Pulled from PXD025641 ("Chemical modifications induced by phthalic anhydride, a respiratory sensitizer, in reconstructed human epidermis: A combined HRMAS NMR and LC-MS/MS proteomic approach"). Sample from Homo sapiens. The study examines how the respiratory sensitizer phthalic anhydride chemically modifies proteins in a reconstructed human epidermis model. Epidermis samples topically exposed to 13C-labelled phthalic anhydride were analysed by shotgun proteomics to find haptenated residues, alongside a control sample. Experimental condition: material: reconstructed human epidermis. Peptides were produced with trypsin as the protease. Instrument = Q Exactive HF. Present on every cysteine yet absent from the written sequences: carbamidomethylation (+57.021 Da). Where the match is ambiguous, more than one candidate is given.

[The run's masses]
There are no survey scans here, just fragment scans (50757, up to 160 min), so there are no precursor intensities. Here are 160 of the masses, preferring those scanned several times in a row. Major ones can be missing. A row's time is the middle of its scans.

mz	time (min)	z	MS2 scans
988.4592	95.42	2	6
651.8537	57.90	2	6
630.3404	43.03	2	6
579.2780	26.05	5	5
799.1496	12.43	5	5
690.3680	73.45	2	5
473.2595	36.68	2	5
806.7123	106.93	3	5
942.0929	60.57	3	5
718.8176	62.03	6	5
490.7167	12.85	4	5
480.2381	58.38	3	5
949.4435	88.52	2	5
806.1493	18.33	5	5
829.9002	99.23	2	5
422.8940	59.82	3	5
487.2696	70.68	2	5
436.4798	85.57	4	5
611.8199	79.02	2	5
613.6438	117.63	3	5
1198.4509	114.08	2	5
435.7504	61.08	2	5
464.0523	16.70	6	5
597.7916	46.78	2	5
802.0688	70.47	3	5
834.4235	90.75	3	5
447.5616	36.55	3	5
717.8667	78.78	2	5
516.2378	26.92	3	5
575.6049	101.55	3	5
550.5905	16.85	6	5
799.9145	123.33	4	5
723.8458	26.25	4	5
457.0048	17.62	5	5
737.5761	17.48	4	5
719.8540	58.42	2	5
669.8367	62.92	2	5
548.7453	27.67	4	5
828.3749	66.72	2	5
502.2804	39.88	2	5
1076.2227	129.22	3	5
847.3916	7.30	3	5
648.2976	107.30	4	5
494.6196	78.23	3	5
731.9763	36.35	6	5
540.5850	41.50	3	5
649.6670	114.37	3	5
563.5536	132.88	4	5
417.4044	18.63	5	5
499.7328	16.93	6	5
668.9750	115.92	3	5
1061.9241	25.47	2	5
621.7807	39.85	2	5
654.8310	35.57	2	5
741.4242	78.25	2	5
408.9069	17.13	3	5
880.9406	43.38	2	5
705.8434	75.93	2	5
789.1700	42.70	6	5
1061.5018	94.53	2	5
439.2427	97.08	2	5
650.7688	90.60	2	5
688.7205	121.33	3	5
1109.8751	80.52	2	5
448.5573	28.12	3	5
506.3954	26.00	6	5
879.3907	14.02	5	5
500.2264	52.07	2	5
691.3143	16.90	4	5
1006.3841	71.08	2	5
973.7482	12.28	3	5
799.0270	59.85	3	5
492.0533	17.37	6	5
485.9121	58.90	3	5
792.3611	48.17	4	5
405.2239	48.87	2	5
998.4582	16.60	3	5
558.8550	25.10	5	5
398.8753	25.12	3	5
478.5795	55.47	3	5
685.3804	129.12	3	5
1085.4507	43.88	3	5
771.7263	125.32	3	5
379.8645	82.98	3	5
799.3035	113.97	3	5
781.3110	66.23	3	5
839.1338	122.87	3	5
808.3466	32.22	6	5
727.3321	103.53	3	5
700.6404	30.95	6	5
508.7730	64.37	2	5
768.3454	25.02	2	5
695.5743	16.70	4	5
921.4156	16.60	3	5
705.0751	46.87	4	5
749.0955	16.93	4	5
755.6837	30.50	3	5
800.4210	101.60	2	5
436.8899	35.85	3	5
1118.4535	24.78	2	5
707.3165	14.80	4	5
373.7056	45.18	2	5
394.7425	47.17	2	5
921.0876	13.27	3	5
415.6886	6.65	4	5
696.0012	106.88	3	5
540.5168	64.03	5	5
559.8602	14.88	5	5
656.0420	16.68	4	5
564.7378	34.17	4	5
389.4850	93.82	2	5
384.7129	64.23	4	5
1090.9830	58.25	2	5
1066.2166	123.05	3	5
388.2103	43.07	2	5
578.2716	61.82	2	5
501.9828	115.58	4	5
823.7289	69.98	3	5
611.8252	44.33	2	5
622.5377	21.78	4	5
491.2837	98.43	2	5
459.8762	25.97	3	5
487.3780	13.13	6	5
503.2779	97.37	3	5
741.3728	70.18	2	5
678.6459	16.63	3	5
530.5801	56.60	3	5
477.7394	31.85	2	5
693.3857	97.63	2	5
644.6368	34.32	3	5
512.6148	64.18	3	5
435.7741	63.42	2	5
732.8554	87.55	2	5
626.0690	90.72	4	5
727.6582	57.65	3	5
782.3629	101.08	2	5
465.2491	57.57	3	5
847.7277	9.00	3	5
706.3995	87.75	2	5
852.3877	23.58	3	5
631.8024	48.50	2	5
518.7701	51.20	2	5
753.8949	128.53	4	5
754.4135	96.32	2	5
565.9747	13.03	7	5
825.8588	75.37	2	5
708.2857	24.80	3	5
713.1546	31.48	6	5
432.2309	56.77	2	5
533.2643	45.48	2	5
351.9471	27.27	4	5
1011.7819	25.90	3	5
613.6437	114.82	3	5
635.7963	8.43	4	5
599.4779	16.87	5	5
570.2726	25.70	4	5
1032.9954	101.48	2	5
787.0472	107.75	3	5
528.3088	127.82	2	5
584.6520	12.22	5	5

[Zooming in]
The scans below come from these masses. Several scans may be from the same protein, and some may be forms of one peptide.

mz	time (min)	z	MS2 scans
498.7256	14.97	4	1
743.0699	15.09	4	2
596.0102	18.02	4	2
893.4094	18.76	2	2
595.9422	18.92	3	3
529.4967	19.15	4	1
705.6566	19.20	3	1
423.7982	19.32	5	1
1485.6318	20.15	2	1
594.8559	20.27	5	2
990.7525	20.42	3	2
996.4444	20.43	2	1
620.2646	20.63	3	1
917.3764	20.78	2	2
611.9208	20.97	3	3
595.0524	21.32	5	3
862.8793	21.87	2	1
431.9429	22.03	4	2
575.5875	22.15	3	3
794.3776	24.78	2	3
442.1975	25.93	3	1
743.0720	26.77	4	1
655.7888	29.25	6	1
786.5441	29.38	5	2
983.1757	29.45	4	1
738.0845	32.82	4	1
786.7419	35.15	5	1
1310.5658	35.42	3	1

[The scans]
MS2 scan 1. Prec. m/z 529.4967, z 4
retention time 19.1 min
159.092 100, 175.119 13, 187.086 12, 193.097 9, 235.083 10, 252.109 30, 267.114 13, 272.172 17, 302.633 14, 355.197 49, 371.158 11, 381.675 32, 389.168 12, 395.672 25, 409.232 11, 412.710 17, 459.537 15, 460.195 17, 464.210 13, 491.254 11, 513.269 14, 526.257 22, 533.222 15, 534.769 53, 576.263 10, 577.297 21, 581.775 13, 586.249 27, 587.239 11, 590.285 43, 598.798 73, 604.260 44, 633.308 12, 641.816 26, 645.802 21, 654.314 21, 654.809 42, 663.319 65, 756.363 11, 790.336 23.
What each peak is:
159.092 immonium W
175.119 y1
235.083 b2-NH3
252.109 b2
267.114 b5++
272.172 y2
302.633 b6++
355.197 y6++
371.158 b3-H2O
389.168 b3
395.672 b7++
409.232 y3
412.710 y7++
460.195 b8++
491.254 y8++
526.257 y9-NH3++
533.222 b5
534.769 y9++
576.263 a6
586.249 b6-H2O
590.285 y10-NH3++
598.798 y10++
604.260 b6
654.314 y11-H2O++
654.809 y11-NH3++
663.319 y11++
756.363 y12++
790.336 b7
Ranking:
1. NHHGSAWEQSR(+0.98)DGSRHPR - very likely, 90%

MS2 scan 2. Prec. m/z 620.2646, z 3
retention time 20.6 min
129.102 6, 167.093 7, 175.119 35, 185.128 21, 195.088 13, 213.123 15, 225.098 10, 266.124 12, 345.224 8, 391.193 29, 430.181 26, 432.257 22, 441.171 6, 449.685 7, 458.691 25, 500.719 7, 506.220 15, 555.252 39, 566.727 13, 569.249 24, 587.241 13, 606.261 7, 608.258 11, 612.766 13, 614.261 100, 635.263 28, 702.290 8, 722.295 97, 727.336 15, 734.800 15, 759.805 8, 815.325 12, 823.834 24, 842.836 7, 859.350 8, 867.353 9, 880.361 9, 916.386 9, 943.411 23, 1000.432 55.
What each peak is:
167.093 int GH-CO
175.119 y1
185.128 a2
195.088 int GH
213.123 b2
225.098 int HS
391.193 y3
430.181 y7++
449.685 y8-H2O++
458.691 y8++
500.719 b9++
506.220 y4
566.727 y10++
569.249 b10++
612.766 b11++
614.261 precursor-H2O+++
635.263 y5
702.290 y12++
722.295 y6
727.336 b6
734.800 b13++
759.805 y13++
815.325 y14-NH3++
823.834 y14++
842.836 b15++
859.350 y7
867.353 y15++
943.411 b8
1000.432 b9
Ranking:
1. (+26.02)-VSQDRDSEGHSEDSER - very likely, 85%

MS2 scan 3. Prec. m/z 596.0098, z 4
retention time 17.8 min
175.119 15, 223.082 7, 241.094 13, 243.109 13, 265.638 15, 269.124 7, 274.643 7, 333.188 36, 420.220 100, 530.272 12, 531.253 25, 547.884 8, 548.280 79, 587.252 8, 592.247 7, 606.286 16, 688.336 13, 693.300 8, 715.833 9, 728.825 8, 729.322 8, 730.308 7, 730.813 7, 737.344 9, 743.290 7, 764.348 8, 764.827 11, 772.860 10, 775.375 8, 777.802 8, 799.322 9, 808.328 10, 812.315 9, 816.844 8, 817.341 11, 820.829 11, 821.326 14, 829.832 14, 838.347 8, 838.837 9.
What each peak is:
175.119 y1
333.188 y3
420.220 y4
531.253 y5-H2O
688.336 y6-NH3
743.290 b14-NH3++
775.375 y7-NH3
829.832 b16-H2O++
838.837 b16++
Ranking:
1. SHDEDRASHGHSADSSRQ(+0.98)SGTR - toss-up, 50%
2. SHDEDRASHGHSADSSRQSGTR selected as M+1 - long shot, 5%
Deamidation and a 13C precursor both add about 1 Da.

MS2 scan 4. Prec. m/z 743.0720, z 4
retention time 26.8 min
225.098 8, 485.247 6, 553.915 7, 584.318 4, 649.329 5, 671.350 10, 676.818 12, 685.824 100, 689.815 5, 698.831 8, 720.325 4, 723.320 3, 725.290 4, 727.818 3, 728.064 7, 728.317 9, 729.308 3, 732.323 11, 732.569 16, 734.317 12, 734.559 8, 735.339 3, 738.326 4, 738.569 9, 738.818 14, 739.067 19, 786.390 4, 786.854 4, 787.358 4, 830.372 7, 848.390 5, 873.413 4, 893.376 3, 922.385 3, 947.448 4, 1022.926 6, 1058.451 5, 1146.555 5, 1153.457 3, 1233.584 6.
What each peak is:
485.247 y5
584.318 y6
671.350 y7
738.569 precursor-H2O++++
738.818 precursor-NH3++++
739.067 precursor-NH3++++ 13C
1022.926 y20++
1058.451 y21++
Ranking:
1. GHRGSSGSQASDSEGHSENSDTQSVSGHGK - toss-up, 60%

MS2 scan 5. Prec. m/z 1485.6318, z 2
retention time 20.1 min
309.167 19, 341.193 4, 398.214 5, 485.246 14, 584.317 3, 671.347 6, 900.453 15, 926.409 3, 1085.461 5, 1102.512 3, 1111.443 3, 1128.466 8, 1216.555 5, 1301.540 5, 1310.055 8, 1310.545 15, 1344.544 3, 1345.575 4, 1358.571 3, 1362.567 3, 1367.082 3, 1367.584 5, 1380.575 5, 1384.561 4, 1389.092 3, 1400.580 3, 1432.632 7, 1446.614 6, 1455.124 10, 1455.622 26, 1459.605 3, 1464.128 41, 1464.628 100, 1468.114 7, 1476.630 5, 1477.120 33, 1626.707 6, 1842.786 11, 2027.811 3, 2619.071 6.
What each peak is:
341.193 y3
398.214 y4
485.246 y5
584.317 y6
671.347 y7
900.453 y9
926.409 b10
1102.512 y11
1111.443 b12-NH3
1128.466 b12
1216.555 y12
1301.540 y27-NH3++
1344.544 b14
1432.632 y14
1476.630 precursor-H2O++
1477.120 precursor-NH3++
1626.707 y16
1842.786 y18
2027.811 y20-NH3
2619.071 y27
Ranking:
1. GHR(+0.98)GSSGSQASDSEGHSENSDTQSVSGHGK - toss-up, 40%

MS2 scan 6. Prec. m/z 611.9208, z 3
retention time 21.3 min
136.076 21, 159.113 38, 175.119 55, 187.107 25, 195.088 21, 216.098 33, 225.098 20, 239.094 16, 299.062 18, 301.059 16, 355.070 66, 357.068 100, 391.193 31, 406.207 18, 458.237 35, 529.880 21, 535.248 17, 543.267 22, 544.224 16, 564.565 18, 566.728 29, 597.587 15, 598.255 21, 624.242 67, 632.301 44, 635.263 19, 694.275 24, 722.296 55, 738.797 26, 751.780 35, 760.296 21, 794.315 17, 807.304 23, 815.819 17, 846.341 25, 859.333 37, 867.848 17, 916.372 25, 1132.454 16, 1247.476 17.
Compared with scan 2, the neutral mass is about 25.03 Da lighter. The peaks in common include scan 2's y1, y3, y5, y6 and y10++.
What each peak is:
159.113 a2
175.119 y1
187.107 b2
195.088 int GH
216.098 int SQ
225.098 int HS
391.193 y3
566.728 y10++
624.242 y11++
635.263 y5
694.275 y12-NH3++
722.296 y6
751.780 y13-NH3++
760.296 y13++
815.819 y14-NH3++
859.333 y15-NH3++
867.848 y15++
916.372 y8
1132.454 y10
1247.476 y11
Ranking:
1. VSQDR(+0.98)DSEGHSEDSER - very likely, 90%

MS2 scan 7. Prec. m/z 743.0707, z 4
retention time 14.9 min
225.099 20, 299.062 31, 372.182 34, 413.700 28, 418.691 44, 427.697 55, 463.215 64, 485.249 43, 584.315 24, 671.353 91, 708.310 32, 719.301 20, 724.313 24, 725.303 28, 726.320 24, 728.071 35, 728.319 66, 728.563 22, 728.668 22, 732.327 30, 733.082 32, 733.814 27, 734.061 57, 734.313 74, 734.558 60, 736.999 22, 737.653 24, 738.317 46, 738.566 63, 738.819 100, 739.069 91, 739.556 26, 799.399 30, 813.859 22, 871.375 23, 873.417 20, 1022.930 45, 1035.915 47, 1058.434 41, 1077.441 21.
What each peak is:
225.099 int HS
418.691 b9-H2O++
427.697 b9++
463.215 b10++
485.249 y5
584.315 y6
671.353 y7
708.310 b8-H2O
726.320 b8
738.566 precursor-H2O++++
738.819 precursor-NH3++++
739.069 precursor-NH3++++ 13C
799.399 y8
813.859 y16++
1022.930 y20++
1058.434 y21++
1077.441 b22-NH3++
Ranking:
1. GHRGSSGSQASDSEGHSENSDTQSVSGHGK - very likely, 90%

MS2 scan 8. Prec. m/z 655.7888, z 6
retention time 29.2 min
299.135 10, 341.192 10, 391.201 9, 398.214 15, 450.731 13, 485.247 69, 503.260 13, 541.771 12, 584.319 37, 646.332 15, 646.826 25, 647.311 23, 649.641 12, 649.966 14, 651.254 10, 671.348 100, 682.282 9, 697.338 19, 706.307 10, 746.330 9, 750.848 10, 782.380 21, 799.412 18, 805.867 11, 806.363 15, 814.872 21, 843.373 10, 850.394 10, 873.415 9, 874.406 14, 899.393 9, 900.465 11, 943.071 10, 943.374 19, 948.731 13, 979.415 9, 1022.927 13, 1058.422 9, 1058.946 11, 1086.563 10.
What each peak is:
341.192 y3
391.201 y8-H2O++
398.214 y4
450.731 y9++
485.247 y5
584.319 y6
647.311 b13-NH3++
671.348 y7
682.282 y20+++
782.380 y8-NH3
799.412 y8
843.373 b18++
900.465 y9
943.071 b29+++
979.415 y19++
1022.927 y20++
Ranking:
1. GQ(+0.98)ASSAVSDRGHRGSSGSQASDSEGHSENSDTQSVSGHGK selected as M+1 - toss-up, 40%
2. GQASSAVSDRGHRGSSGSQASDSEGHSENSDTQSVSGHGK selected as M+2 - long shot, 25%
3. GQASSAVSDRGHRGSSGSQ(+0.98)ASDSEGHSENSDTQSVSGHGK selected as M+1 - long shot, 20%
4. GQASSAVSDRGHRGSSGSQASDSEGHSEN(+0.98)SDTQSVSGHGK selected as M+1 - long shot, 10%
Deamidation and a 13C precursor both add about 1 Da.

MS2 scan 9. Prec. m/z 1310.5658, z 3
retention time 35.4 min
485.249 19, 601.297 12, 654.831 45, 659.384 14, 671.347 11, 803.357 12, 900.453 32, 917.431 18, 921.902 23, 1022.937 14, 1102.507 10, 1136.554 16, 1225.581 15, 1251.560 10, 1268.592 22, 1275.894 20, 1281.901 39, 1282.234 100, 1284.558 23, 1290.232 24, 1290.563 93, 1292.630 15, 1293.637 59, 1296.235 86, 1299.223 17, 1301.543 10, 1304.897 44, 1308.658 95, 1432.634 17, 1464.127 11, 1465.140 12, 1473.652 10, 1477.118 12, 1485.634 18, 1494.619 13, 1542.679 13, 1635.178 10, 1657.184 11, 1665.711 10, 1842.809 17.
What each peak is:
485.249 y5
601.297 b7
671.347 y7
803.357 b9
900.453 y9
921.902 y18++
1022.937 y20++
1102.507 y11
1292.630 b13-NH3
1293.637 b13-NH3 13C
1301.543 y27-H2O++
1432.634 y14
1477.118 y30-NH3++
1485.634 y30++
1842.809 y18
Ranking:
1. GQASSAVSDRGHRGSSGSQ(+0.98)ASDSEGHSENSDTQSVSGHGK selected as M+1 - likely, 65%
2. GQASSAVSDRGHRGSSGSQASDSEGHSENSDTQSVSGHGK selected as M+2 - long shot, 20%
Deamidation and a 13C precursor both add about 1 Da.

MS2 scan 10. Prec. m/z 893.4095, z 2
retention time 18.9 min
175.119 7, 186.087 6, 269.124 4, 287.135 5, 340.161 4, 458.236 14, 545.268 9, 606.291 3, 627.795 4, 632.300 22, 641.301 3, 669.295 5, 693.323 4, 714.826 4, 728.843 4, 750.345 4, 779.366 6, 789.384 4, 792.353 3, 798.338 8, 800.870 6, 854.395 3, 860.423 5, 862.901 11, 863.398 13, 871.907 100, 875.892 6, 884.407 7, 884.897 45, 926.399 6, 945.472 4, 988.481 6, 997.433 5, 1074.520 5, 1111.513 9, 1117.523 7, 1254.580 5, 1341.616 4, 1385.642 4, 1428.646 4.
What each peak is:
175.119 y1
186.087 b2
269.124 b3-H2O
287.135 b3
340.161 b4-H2O
458.236 y4
545.268 y5
627.795 y11++
632.300 y6
641.301 a7
669.295 b7
714.826 y13++
750.345 y14++
789.384 y7
792.353 y15-NH3++
798.338 b8
800.870 y15++
860.423 y8
884.407 precursor-H2O++
884.897 precursor-NH3++
926.399 b9
988.481 y9
997.433 b10
1117.523 y10
1254.580 y11
1341.616 y12
1428.646 y13
Ranking:
1. GQTASSHEQAR(+0.98)SSPGER - very likely, 90%

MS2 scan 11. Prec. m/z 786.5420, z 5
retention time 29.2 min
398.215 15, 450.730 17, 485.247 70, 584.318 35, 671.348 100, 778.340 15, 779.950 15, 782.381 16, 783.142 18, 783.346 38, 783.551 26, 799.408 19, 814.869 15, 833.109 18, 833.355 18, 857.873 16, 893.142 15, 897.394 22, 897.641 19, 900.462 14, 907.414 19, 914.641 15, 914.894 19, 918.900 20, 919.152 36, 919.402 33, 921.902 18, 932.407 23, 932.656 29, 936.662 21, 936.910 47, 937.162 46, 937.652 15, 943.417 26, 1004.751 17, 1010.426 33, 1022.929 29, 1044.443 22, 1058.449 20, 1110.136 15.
What each peak is:
398.215 y4
450.730 y9++
485.247 y5
584.318 y6
671.348 y7
782.381 y8-NH3
783.142 precursor-NH3^5
783.346 precursor-NH3^5 13C
783.551 precursor-NH3^5 13C2
799.408 y8
900.462 y9
907.414 b19++
921.902 y18++
943.417 b10-NH3
1010.426 b31+++
1022.929 y20++
1058.449 y21++
1110.136 y33+++
Ranking:
1. GQASSAVSDR(+0.98)GHRGSSGSQASDSEGHSENSDTQSVSGHGK - long shot, 10%
2. GQ(+0.98)ASSAVSDRGHRGSSGSQASDSEGHSENSDTQSVSGHGK - long shot, 5%
3. GQASSAVSDRGHR(+0.98)GSSGSQASDSEGHSENSDTQSVSGHGK - long shot, 5%
4. GQASSAVSDRGHRGSSGSQ(+0.98)ASDSEGHSENSDTQSVSGHGK - long shot, 5%
Same sequence; the site is what is uncertain.

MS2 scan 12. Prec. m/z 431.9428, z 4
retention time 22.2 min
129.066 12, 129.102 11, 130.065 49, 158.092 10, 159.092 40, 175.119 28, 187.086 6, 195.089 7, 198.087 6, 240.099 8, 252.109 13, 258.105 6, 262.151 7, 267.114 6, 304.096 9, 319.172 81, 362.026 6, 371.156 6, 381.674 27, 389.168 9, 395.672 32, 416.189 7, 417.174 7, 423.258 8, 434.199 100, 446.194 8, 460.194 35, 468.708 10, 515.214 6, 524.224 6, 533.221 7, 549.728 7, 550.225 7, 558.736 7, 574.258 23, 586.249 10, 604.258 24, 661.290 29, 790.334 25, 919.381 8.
Relative to scan 1, this peptide measures about 390.22 Da lighter. Shared peaks include scan 1's b3, b5, b5++, b6, b7, b7++, b8++ and y1.
What each peak is:
158.092 y1-NH3
159.092 immonium W
175.119 y1
195.089 b3++
252.109 b2
262.151 y2
267.114 b5++
319.172 y3
371.156 b3-H2O
389.168 b3
395.672 b7++
416.189 y4-H2O
417.174 y4-NH3
434.199 y4
446.194 b4
460.194 b8++
515.214 b5-H2O
533.221 b5
586.249 b6-H2O
604.258 b6
790.334 b7
919.381 b8
Ranking:
1. NHHGSAWEQ(+0.98)SRDGSR - likely, 65%
2. NHHGSAWEQSRDGSR selected as M+1 - long shot, 20%
Deamidation and a 13C precursor both add about 1 Da.

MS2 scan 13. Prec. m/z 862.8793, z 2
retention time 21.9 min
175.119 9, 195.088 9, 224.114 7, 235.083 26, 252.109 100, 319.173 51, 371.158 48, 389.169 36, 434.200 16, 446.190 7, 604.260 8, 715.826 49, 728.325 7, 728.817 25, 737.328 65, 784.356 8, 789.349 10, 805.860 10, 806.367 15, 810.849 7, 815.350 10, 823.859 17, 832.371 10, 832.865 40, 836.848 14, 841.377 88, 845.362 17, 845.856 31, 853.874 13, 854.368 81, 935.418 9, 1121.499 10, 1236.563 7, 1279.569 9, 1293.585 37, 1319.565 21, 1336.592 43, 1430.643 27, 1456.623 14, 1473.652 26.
Against scan 1, the neutral mass is about 390.21 Da lighter. Shared peaks include that scan's b2, b3, b6 and y1.
What each peak is:
175.119 y1
195.088 int HG
224.114 a2
235.083 b2-NH3
252.109 b2
319.173 y3
371.158 b3-H2O
389.169 b3
434.200 y4
446.190 b4
604.260 b6
728.325 y13-H2O++
728.817 y13-NH3++
737.328 y13++
789.349 y7-NH3
805.860 y14++
806.367 y14++ 13C
853.874 precursor-H2O++
854.368 precursor-NH3++
935.418 y8
1121.499 y9
1279.569 y11
1319.565 y12-NH3
1336.592 y12
1456.623 y13-NH3
1473.652 y13
Ranking:
1. NHHGSAWEQSR(+0.98)DGSR - very likely, 90%

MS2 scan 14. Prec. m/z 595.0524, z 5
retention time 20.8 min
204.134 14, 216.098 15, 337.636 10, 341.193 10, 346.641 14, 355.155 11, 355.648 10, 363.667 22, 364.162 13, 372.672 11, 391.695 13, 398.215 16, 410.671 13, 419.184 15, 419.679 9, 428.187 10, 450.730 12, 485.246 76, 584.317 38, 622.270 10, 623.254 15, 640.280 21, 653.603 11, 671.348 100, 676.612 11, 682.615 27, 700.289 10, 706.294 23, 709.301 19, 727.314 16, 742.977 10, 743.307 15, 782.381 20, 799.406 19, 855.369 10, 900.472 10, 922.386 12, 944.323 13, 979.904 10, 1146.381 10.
What each peak is:
204.134 y2
216.098 int SQ
341.193 y3
355.155 b8-NH3++
363.667 b8++
391.695 y8-NH3++
398.215 y4
419.184 b9-NH3++
450.730 y9++
485.246 y5
584.317 y6
622.270 b7-NH3
653.603 y19+++
671.348 y7
682.615 y20+++
706.294 y21+++
709.301 b8-NH3
782.381 y8-NH3
799.406 y8
922.386 y18++
979.904 y19++
Ranking:
1. GHRGSSGSQASDSEGHSEN(+0.98)SDTQSVSGHGK selected as M+1 - toss-up, 60%
2. GHRGSSGSQ(+0.98)ASDSEGHSENSDTQSVSGHGK selected as M+1 - long shot, 30%

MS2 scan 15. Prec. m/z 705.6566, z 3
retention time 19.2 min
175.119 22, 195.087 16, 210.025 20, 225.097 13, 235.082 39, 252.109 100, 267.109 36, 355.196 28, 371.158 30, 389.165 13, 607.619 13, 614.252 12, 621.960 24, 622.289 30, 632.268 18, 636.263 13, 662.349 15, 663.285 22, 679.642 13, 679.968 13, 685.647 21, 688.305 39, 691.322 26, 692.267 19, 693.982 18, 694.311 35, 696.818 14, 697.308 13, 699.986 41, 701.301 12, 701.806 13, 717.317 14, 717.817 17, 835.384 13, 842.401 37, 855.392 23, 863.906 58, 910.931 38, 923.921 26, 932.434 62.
Same neutral mass as scan 1, in a different charge state and at about the same time. Recurring here: scan 1's b2, b3, y1 and y6++.
What each peak is:
175.119 y1
195.087 b3++
235.082 b2-NH3
252.109 b2
355.196 y6++
371.158 b3-H2O
389.165 b3
621.960 y16+++
622.289 y16+++ 13C
699.986 precursor-NH3+++
835.384 y14++
855.392 y15-NH3++
863.906 y15++
923.921 y16-NH3++
932.434 y16++
Ranking:
1. NHHGSAWEQSR(+0.98)DGSRHPR - likely, 70%
2. NHHGSAWEQ(+0.98)SRDGSRHPR - long shot, 10%
Same sequence; the site is what is uncertain.

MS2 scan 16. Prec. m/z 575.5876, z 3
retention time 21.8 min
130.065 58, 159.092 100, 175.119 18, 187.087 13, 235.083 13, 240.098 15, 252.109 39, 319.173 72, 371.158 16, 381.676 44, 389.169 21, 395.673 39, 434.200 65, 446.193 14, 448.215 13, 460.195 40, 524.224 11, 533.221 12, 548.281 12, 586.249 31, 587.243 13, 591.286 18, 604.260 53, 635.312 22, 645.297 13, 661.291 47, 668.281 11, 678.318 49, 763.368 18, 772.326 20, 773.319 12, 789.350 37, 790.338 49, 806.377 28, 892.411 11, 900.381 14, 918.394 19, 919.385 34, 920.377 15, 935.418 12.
Same neutral mass as scan 13, in a different charge state and at about the same time. Shared peaks include that scan's b2, b3, b4, b6, y1, y3, y4 and y8.
What each peak is:
159.092 immonium W
175.119 y1
235.083 b2-NH3
252.109 b2
319.173 y3
371.158 b3-H2O
389.169 b3
395.673 b7++
434.200 y4
446.193 b4
460.195 b8++
524.224 b9++
533.221 b5
586.249 b6-H2O
591.286 y5
604.260 b6
661.291 y6-NH3
678.318 y6
772.326 b7-H2O
773.319 b7-NH3
789.350 y7-NH3
790.338 b7
806.377 y7
918.394 y8-NH3
919.385 b8
935.418 y8
Ranking:
1. NHHGSAWEQSR(+0.98)DGSR - very likely, 90%

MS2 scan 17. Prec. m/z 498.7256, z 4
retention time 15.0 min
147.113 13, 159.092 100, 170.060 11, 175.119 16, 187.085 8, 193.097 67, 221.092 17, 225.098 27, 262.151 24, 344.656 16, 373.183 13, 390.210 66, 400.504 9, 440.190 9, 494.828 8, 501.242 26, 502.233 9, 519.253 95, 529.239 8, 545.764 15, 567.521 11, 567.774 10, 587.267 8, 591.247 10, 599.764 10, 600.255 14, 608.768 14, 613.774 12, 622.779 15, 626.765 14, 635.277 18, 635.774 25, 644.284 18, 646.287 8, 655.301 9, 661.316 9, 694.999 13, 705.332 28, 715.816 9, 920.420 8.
What each peak is:
159.092 immonium W
175.119 y1
225.098 b2
262.151 y2
344.656 y5-NH3++
373.183 y3-NH3
390.210 y3
440.190 b5
501.242 y4-H2O
519.253 y4
529.239 y9++
599.764 b12-H2O++
600.255 b12-NH3++
608.768 b12++
635.277 b13-H2O++
635.774 b13-NH3++
644.284 b13++
646.287 y11-H2O++
705.332 y5
920.420 y8
Ranking:
1. HSGSASRN(+0.98)HHGSAWEQSR - likely, 70%
2. HSGSASR(+0.98)NHHGSAWEQSR - long shot, 15%
Same sequence; the site is what is uncertain.

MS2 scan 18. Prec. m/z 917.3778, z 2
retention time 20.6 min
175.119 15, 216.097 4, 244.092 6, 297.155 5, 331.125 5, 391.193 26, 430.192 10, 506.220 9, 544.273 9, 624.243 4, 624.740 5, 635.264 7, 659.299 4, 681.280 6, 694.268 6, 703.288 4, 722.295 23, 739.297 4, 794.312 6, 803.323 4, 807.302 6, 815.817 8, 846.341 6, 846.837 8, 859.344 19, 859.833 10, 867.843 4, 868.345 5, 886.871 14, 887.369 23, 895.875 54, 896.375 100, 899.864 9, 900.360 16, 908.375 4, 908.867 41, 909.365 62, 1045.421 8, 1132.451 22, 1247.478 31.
Same neutral mass as scan 6, in a different charge state. Recurring here: scan 6's y1, y3, y5, y6, y10, y11, y11++ and y15++.
What each peak is:
175.119 y1
216.097 int SQ
244.092 int QD
297.155 b3-H2O
331.125 int SQD
391.193 y3
430.192 b4
506.220 y4
624.243 y11++
624.740 y11++ 13C
635.264 y5
694.268 y12-NH3++
722.295 y6
815.817 y14-NH3++
867.843 y15++
868.345 y15++ 13C
900.360 b8-H2O
908.375 precursor-H2O++
908.867 precursor-NH3++
909.365 precursor-NH3++ 13C
1045.421 y9
1132.451 y10
1247.478 y11
Ranking:
1. VSQDR(+0.98)DSEGHSEDSER - very likely, 90%

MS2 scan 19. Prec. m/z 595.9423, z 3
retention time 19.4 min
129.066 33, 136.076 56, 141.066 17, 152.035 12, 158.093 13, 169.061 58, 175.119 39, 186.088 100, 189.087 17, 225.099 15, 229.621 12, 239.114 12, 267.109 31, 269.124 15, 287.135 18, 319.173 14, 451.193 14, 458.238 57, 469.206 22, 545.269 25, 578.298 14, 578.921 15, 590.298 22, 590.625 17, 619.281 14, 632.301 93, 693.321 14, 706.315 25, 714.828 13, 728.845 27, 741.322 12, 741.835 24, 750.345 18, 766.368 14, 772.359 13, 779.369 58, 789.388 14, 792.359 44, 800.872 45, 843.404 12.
The same neutral mass as scan 10, in a different charge state and at about the same time. Shared peaks include scan 10's y1, y4, y5, y6, y7, y13++, y14++ and y15++.
What each peak is:
158.093 a2
169.061 b2-NH3
175.119 y1
186.088 b2
225.099 int SH
229.621 y4++
239.114 int HE-CO
267.109 int HE
269.124 b3-H2O
287.135 b3
458.238 y4
545.269 y5
619.281 y11-NH3++
632.301 y6
706.315 y13-NH3++
714.828 y13++
741.835 b15++
750.345 y14++
772.359 y7-NH3
789.388 y7
792.359 y15-NH3++
800.872 y15++
843.404 y8-NH3
Ranking:
1. GQTASSHEQAR(+0.98)SSPGER - very likely, 90%

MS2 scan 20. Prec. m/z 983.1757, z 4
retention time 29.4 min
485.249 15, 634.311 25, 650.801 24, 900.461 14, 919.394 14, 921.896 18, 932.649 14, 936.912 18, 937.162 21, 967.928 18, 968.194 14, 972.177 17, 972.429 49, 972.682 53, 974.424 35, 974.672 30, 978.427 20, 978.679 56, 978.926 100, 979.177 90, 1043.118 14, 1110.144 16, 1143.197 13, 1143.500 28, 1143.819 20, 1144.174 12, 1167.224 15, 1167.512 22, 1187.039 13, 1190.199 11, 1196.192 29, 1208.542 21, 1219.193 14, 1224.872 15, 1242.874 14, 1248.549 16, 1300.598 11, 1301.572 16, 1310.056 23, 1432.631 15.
What each peak is:
485.249 y5
900.461 y9
921.896 y18++
978.427 precursor-NH3++++
978.679 precursor-NH3++++ 13C
978.926 precursor-NH3++++ 13C2
979.177 precursor-NH3++++ 13C3
1248.549 b26++
1310.056 y27++
1432.631 y14
Ranking:
1. GQASSAVSDRGHRGSSGSQASDSEGHSENSDTQSVSGHGK selected as M+2 - long shot, 25%
2. GQ(+0.98)ASSAVSDRGHRGSSGSQASDSEGHSENSDTQSVSGHGK selected as M+1 - long shot, 15%
3. GQASSAVSDRGHRGSSGSQ(+0.98)ASDSEGHSENSDTQSVSGHGK selected as M+1 - long shot, 10%
Deamidation and a 13C precursor both add about 1 Da.

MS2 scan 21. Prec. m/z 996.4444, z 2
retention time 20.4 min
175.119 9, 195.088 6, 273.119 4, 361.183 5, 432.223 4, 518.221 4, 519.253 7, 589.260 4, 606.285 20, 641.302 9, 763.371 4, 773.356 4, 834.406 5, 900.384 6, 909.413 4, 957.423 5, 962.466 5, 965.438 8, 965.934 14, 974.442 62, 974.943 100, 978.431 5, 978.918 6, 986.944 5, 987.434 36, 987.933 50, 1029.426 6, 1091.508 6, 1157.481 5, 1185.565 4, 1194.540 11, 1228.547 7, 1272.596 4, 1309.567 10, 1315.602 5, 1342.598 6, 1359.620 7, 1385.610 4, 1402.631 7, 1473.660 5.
What each peak is:
175.119 y1
519.253 y4
589.260 y10-NH3++
900.384 b17-H2O++
987.434 precursor-H2O++
987.933 precursor-NH3++
1194.540 y10
1309.567 y11
Ranking:
1. HSGSASRN(+0.98)HHGSAWEQSR - toss-up, 60%

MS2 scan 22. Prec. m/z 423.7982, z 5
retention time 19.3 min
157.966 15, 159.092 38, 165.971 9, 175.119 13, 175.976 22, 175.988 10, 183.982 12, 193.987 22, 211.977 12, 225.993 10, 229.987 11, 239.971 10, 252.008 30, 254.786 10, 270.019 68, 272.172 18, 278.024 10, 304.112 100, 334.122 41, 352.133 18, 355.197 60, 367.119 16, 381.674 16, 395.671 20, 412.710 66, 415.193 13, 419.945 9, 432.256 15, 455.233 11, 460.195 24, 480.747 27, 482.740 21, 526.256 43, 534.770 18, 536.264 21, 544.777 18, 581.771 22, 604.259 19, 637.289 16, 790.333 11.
What each peak is:
159.092 immonium W
175.119 y1
272.172 y2
355.197 y6++
395.671 b7++
412.710 y7++
460.195 b8++
482.740 y8-NH3++
526.256 y9-NH3++
534.770 y9++
604.259 b6
790.333 b7
Ranking:
1. NHHGSAWEQSR(+0.98)DGSRHPR - toss-up, 40%

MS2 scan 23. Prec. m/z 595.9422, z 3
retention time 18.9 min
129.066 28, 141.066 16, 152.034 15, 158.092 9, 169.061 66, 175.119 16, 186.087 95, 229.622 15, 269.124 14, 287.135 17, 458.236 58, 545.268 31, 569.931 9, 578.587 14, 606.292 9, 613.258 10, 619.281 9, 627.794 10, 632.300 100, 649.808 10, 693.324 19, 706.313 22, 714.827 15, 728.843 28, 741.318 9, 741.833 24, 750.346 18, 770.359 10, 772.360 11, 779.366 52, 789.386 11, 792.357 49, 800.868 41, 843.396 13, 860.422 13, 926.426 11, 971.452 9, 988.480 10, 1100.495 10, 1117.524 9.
The same precursor as scan 19 and at about the same time. Shared peaks include that scan's y4, y4++, y5, y6, y7, y13++, y14++ and y15++.
What each peak is:
158.092 a2
169.061 b2-NH3
175.119 y1
186.087 b2
229.622 y4++
269.124 b3-H2O
287.135 b3
458.236 y4
545.268 y5
619.281 y11-NH3++
627.794 y11++
632.300 y6
706.313 y13-NH3++
714.827 y13++
741.833 b15++
750.346 y14++
772.360 y7-NH3
789.386 y7
792.357 y15-NH3++
800.868 y15++
843.396 y8-NH3
860.422 y8
971.452 y9-NH3
988.480 y9
1100.495 y10-NH3
1117.524 y10
Ranking:
1. GQTASSHEQAR(+0.98)SSPGER - very likely, 90%

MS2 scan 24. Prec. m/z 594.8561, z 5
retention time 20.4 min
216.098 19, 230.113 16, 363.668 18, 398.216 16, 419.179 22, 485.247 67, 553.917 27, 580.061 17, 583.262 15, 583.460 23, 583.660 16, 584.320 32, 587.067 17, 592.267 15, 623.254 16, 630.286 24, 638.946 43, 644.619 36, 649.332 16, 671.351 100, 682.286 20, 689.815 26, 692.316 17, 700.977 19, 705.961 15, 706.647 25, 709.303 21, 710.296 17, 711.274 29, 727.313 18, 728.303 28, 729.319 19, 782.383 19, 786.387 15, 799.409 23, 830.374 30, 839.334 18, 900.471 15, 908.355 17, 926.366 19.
What each peak is:
216.098 int SQ
230.113 int TQ
398.216 y4
419.179 b9-H2O++
485.247 y5
583.262 b6
584.320 y6
623.254 b7-NH3
671.351 y7
682.286 y20+++
705.961 y21+++
709.303 b8-H2O
710.296 b8-NH3
727.313 b8
782.383 y8-NH3
799.409 y8
900.471 y9
926.366 b19-NH3++
Ranking:
1. GHR(+0.98)GSSGSQASDSEGHSENSDTQSVSGHGK - long shot, 30%
2. GHRGSSGSQASDSEGHSENSDTQSVSGHGK selected as M+1 - long shot, 5%
Deamidation and a 13C precursor both add about 1 Da.

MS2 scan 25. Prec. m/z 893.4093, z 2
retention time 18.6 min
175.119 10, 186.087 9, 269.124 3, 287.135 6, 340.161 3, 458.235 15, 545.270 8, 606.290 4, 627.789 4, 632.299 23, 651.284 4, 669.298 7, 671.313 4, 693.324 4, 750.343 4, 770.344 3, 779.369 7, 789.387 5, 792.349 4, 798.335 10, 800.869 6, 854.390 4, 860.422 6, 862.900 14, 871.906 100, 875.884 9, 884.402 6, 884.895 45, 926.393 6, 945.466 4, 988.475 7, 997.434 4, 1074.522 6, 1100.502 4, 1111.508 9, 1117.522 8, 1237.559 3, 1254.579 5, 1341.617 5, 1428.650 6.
The same precursor as scan 10 and at about the same time. Recurring here: scan 10's y9, y10, y11, y11++, y12, y13, y14++ and y15++.
What each peak is:
175.119 y1
186.087 b2
269.124 b3-H2O
287.135 b3
340.161 b4-H2O
458.235 y4
545.270 y5
627.789 y11++
632.299 y6
651.284 b7-H2O
669.298 b7
671.313 y12++
750.343 y14++
770.344 a8
789.387 y7
792.349 y15-NH3++
798.335 b8
800.869 y15++
860.422 y8
884.402 precursor-H2O++
884.895 precursor-NH3++
926.393 b9
988.475 y9
997.434 b10
1100.502 y10-NH3
1117.522 y10
1237.559 y11-NH3
1254.579 y11
1341.617 y12
1428.650 y13
Ranking:
1. GQTASSHEQAR(+0.98)SSPGER - very likely, 90%

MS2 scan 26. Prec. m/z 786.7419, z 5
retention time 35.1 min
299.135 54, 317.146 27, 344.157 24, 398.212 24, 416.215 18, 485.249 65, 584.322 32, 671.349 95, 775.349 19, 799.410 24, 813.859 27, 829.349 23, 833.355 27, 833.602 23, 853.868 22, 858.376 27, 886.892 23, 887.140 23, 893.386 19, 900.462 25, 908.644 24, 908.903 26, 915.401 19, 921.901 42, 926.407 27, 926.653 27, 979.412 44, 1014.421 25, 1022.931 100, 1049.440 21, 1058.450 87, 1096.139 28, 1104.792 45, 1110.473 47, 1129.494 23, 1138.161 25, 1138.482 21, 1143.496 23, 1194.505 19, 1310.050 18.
What each peak is:
299.135 int TQS-H2O
317.146 int TQS
344.157 b4
398.212 y4
416.215 int TQSV
485.249 y5
584.322 y6
671.349 y7
799.410 y8
813.859 y16++
900.462 y9
921.901 y18++
979.412 y19++
1014.421 y20-NH3++
1022.931 y20++
1049.440 y21-H2O++
1058.450 y21++
1194.505 y24++
1310.050 y27++
Ranking:
1. GQASSAVSDRGHRGSSGSQASDSEGHSENSDTQSVSGHGK selected as M+2 - toss-up, 50%
2. GQ(+0.98)ASSAVSDRGHRGSSGSQASDSEGHSENSDTQSVSGHGK selected as M+1 - long shot, 25%
3. GQASSAVSDRGHRGSSGSQ(+0.98)ASDSEGHSENSDTQSVSGHGK selected as M+1 - long shot, 15%
Deamidation and a 13C precursor both add about 1 Da.

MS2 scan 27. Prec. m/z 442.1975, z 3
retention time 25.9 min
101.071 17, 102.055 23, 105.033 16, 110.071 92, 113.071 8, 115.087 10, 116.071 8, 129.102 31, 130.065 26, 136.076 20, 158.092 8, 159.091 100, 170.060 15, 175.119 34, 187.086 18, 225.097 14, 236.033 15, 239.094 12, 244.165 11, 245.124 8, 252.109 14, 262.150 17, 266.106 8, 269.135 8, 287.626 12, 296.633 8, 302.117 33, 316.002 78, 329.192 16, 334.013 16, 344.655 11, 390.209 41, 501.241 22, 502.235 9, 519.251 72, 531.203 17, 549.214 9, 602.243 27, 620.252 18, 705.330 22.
What each peak is:
101.071 immonium Q
102.055 immonium E
110.071 immonium H
158.092 y1-NH3
159.091 immonium W
175.119 y1
245.124 y2-NH3
252.109 b2
262.150 y2
266.106 b5-H2O++
302.117 b6-NH3++
344.655 y5-NH3++
390.209 y3
501.241 y4-H2O
519.251 y4
531.203 b5-H2O
549.214 b5
602.243 b6-H2O
620.252 b6
705.330 y5
Ranking:
1. NHH(+15.99)GSAWEQSR - likely, 70%

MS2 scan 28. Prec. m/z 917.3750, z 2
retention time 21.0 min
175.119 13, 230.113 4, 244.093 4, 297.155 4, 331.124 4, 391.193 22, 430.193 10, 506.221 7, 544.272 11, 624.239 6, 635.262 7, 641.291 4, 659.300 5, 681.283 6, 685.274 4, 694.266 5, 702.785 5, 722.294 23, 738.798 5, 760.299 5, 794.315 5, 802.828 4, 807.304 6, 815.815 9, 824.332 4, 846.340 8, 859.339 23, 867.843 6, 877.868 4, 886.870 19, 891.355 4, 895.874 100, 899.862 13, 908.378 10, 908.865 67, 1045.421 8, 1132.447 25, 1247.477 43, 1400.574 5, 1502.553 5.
The same neutral mass as scan 6, in a different charge state and at about the same time. Shared peaks include that scan's y3, y5, y6, y10, y11, y11++, y13++ and y15++.
What each peak is:
175.119 y1
244.093 int QD
297.155 b3-H2O
331.124 int SQD
391.193 y3
430.193 b4
506.221 y4
624.239 y11++
635.262 y5
685.274 b6-NH3
694.266 y12-NH3++
702.785 y12++
722.294 y6
760.299 y13++
815.815 y14-NH3++
824.332 y14++
867.843 y15++
908.378 precursor-H2O++
908.865 precursor-NH3++
1045.421 y9
1132.447 y10
1247.477 y11
1502.553 y13-NH3
Ranking:
1. VSQDR(+0.98)DSEGHSEDSER - very likely, 90%

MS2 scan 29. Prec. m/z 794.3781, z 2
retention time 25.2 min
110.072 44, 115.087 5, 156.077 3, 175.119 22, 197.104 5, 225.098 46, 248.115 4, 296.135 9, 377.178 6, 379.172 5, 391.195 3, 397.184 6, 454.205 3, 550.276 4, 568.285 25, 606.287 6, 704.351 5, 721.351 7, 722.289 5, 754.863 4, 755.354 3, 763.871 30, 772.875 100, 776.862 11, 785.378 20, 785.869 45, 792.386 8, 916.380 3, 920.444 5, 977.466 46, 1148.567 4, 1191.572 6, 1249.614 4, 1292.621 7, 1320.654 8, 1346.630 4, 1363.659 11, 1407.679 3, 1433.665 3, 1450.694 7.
What each peak is:
110.072 immonium H
175.119 y1
197.104 a2
225.098 b2
296.135 b3
377.178 y3
379.172 b4-H2O
397.184 b4
454.205 b5
606.287 b13++
721.351 y7
785.378 precursor-H2O++
785.869 precursor-NH3++
792.386 y8
920.444 y9
977.466 y10
1191.572 y12
1292.621 y13
1346.630 y14-NH3
1363.659 y14
1433.665 y15-NH3
1450.694 y15
Ranking:
1. HSATGR(+0.98)GQASSAVSDR - very likely, 90%

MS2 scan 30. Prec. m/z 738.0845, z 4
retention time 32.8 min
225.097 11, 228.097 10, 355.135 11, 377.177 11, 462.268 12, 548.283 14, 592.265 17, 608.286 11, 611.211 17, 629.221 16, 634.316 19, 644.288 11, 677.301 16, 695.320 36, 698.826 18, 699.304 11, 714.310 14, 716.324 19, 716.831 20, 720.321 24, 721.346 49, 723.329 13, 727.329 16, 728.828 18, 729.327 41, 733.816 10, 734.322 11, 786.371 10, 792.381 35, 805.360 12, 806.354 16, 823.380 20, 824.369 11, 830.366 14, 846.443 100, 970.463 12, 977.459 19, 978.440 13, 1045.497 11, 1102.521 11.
What each peak is: none
Ranking: unassigned

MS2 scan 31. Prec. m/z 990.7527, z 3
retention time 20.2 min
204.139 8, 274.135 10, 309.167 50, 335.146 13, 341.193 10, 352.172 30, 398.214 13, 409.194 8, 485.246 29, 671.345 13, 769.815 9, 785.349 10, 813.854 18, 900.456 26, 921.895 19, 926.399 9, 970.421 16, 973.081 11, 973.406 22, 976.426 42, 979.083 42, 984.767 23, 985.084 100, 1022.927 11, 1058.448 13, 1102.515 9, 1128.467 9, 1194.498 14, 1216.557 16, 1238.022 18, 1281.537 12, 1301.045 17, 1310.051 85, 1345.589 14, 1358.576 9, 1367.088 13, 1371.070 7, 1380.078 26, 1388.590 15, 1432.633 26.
Against scan 7, this peptide measures about 0.98 Da heavier. Shared peaks include scan 7's y5, y7, y16++, y20++ and y21++.
What each peak is:
335.146 b3-NH3
341.193 y3
352.172 b3
398.214 y4
409.194 b4
485.246 y5
671.345 y7
769.815 b16++
785.349 y15++
813.854 y16++
900.456 y9
921.895 y18++
926.399 b10
985.084 precursor-NH3+++
1022.927 y20++
1058.448 y21++
1102.515 y11
1128.467 b12
1194.498 y24++
1216.557 y12
1238.022 y25++
1281.537 y26++
1301.045 y27-H2O++
1310.051 y27++
1345.589 y13
1380.078 y28-NH3++
1388.590 y28++
1432.633 y14
Ranking:
1. GHR(+0.98)GSSGSQASDSEGHSENSDTQSVSGHGK - very likely, 90%

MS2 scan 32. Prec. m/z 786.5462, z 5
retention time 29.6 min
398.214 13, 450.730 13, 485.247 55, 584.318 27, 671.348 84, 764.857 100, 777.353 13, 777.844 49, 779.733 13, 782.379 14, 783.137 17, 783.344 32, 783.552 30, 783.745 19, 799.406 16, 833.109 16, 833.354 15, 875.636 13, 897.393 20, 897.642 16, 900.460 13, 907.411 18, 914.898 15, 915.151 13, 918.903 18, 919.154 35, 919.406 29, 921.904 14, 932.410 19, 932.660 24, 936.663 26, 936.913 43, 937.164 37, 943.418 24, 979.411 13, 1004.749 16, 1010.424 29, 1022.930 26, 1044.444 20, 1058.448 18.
What each peak is:
398.214 y4
450.730 y9++
485.247 y5
584.318 y6
671.348 y7
782.379 y8-NH3
799.406 y8
900.460 y9
921.904 y18++
979.411 y19++
1022.930 y20++
1058.448 y21++
Ranking:
1. GQASSAVSDRGHRGSSGSQASDSEGHSENSDTQSVSGHGK selected as M+1 - long shot, 20%
2. GQASSAVSDR(+0.98)GHRGSSGSQASDSEGHSENSDTQSVSGHGK - long shot, 5%

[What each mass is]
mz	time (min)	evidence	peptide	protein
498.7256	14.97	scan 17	HSGSASRN(+0.98)HHGSAWEQSR (site uncertain)	FLG
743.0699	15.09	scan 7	GHRGSSGSQASDSEGHSENSDTQSVSGHGK	FLG
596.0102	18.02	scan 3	SHDEDRASHGHSADSSRQ(+0.98)SGTR (uncertain)	FLG, if the peptide is right
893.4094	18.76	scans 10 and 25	GQTASSHEQAR(+0.98)SSPGER	FLG
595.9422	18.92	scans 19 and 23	GQTASSHEQAR(+0.98)SSPGER	FLG
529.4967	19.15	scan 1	NHHGSAWEQSR(+0.98)DGSRHPR	FLG
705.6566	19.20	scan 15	NHHGSAWEQSR(+0.98)DGSRHPR (uncertain)	FLG, if the peptide is right
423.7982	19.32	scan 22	NHHGSAWEQSR(+0.98)DGSRHPR (only a guess)	FLG, if the peptide is right
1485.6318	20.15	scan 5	GHR(+0.98)GSSGSQASDSEGHSENSDTQSVSGHGK (only a guess)	FLG, if the peptide is right
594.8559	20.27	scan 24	GHR(+0.98)GSSGSQASDSEGHSENSDTQSVSGHGK (only a guess)	FLG, if the peptide is right
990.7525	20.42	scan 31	GHR(+0.98)GSSGSQASDSEGHSENSDTQSVSGHGK	FLG
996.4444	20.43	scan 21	HSGSASRN(+0.98)HHGSAWEQSR (uncertain)	FLG, if the peptide is right
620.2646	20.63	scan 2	(+26.02)-VSQDRDSEGHSEDSER	FLG
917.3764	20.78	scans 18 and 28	VSQDR(+0.98)DSEGHSEDSER	FLG
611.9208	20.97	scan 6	VSQDR(+0.98)DSEGHSEDSER	FLG
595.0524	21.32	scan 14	GHRGSSGSQASDSEGHSEN(+0.98)SDTQSVSGHGK selected as M+1 (uncertain)	FLG
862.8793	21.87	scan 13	NHHGSAWEQSR(+0.98)DGSR	FLG
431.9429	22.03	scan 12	NHHGSAWEQ(+0.98)SRDGSR (uncertain)	FLG
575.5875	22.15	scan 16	NHHGSAWEQSR(+0.98)DGSR	FLG
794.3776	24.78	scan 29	HSATGR(+0.98)GQASSAVSDR	FLG
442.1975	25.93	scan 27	NHH(+15.99)GSAWEQSR (uncertain)	FLG, if the peptide is right
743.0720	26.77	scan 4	GHRGSSGSQASDSEGHSENSDTQSVSGHGK (uncertain)	FLG, if the peptide is right
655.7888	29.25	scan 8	GQ(+0.98)ASSAVSDRGHRGSSGSQASDSEGHSENSDTQSVSGHGK selected as M+1 (uncertain)	FLG
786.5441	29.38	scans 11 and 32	GQASSAVSDRGHRGSSGSQASDSEGHSENSDTQSVSGHGK selected as M+1 (only a guess)	FLG, if the peptide is right
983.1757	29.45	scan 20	GQASSAVSDRGHRGSSGSQASDSEGHSENSDTQSVSGHGK selected as M+2 (only a guess)	FLG, if the peptide is right
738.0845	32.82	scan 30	unknown	-
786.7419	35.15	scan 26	GQASSAVSDRGHRGSSGSQASDSEGHSENSDTQSVSGHGK selected as M+2 (uncertain)	FLG
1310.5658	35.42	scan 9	GQASSAVSDRGHRGSSGSQ(+0.98)ASDSEGHSENSDTQSVSGHGK selected as M+1 (uncertain)	FLG

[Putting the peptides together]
- Scans 1, 2, 6, 7, 8, 9, 10, 12, 13, 14, 16, 17, 18, 19, 23, 25, 26, 28, 29 and 31: 8 peptides of Filaggrin (FLG, P20930). These scans cover residues 297-337, 367-383 and 397-442 of its 4061 residues. Scans 3, 4, 5, 11, 15, 20, 21, 22, 24, 27 and 32 may belong here too.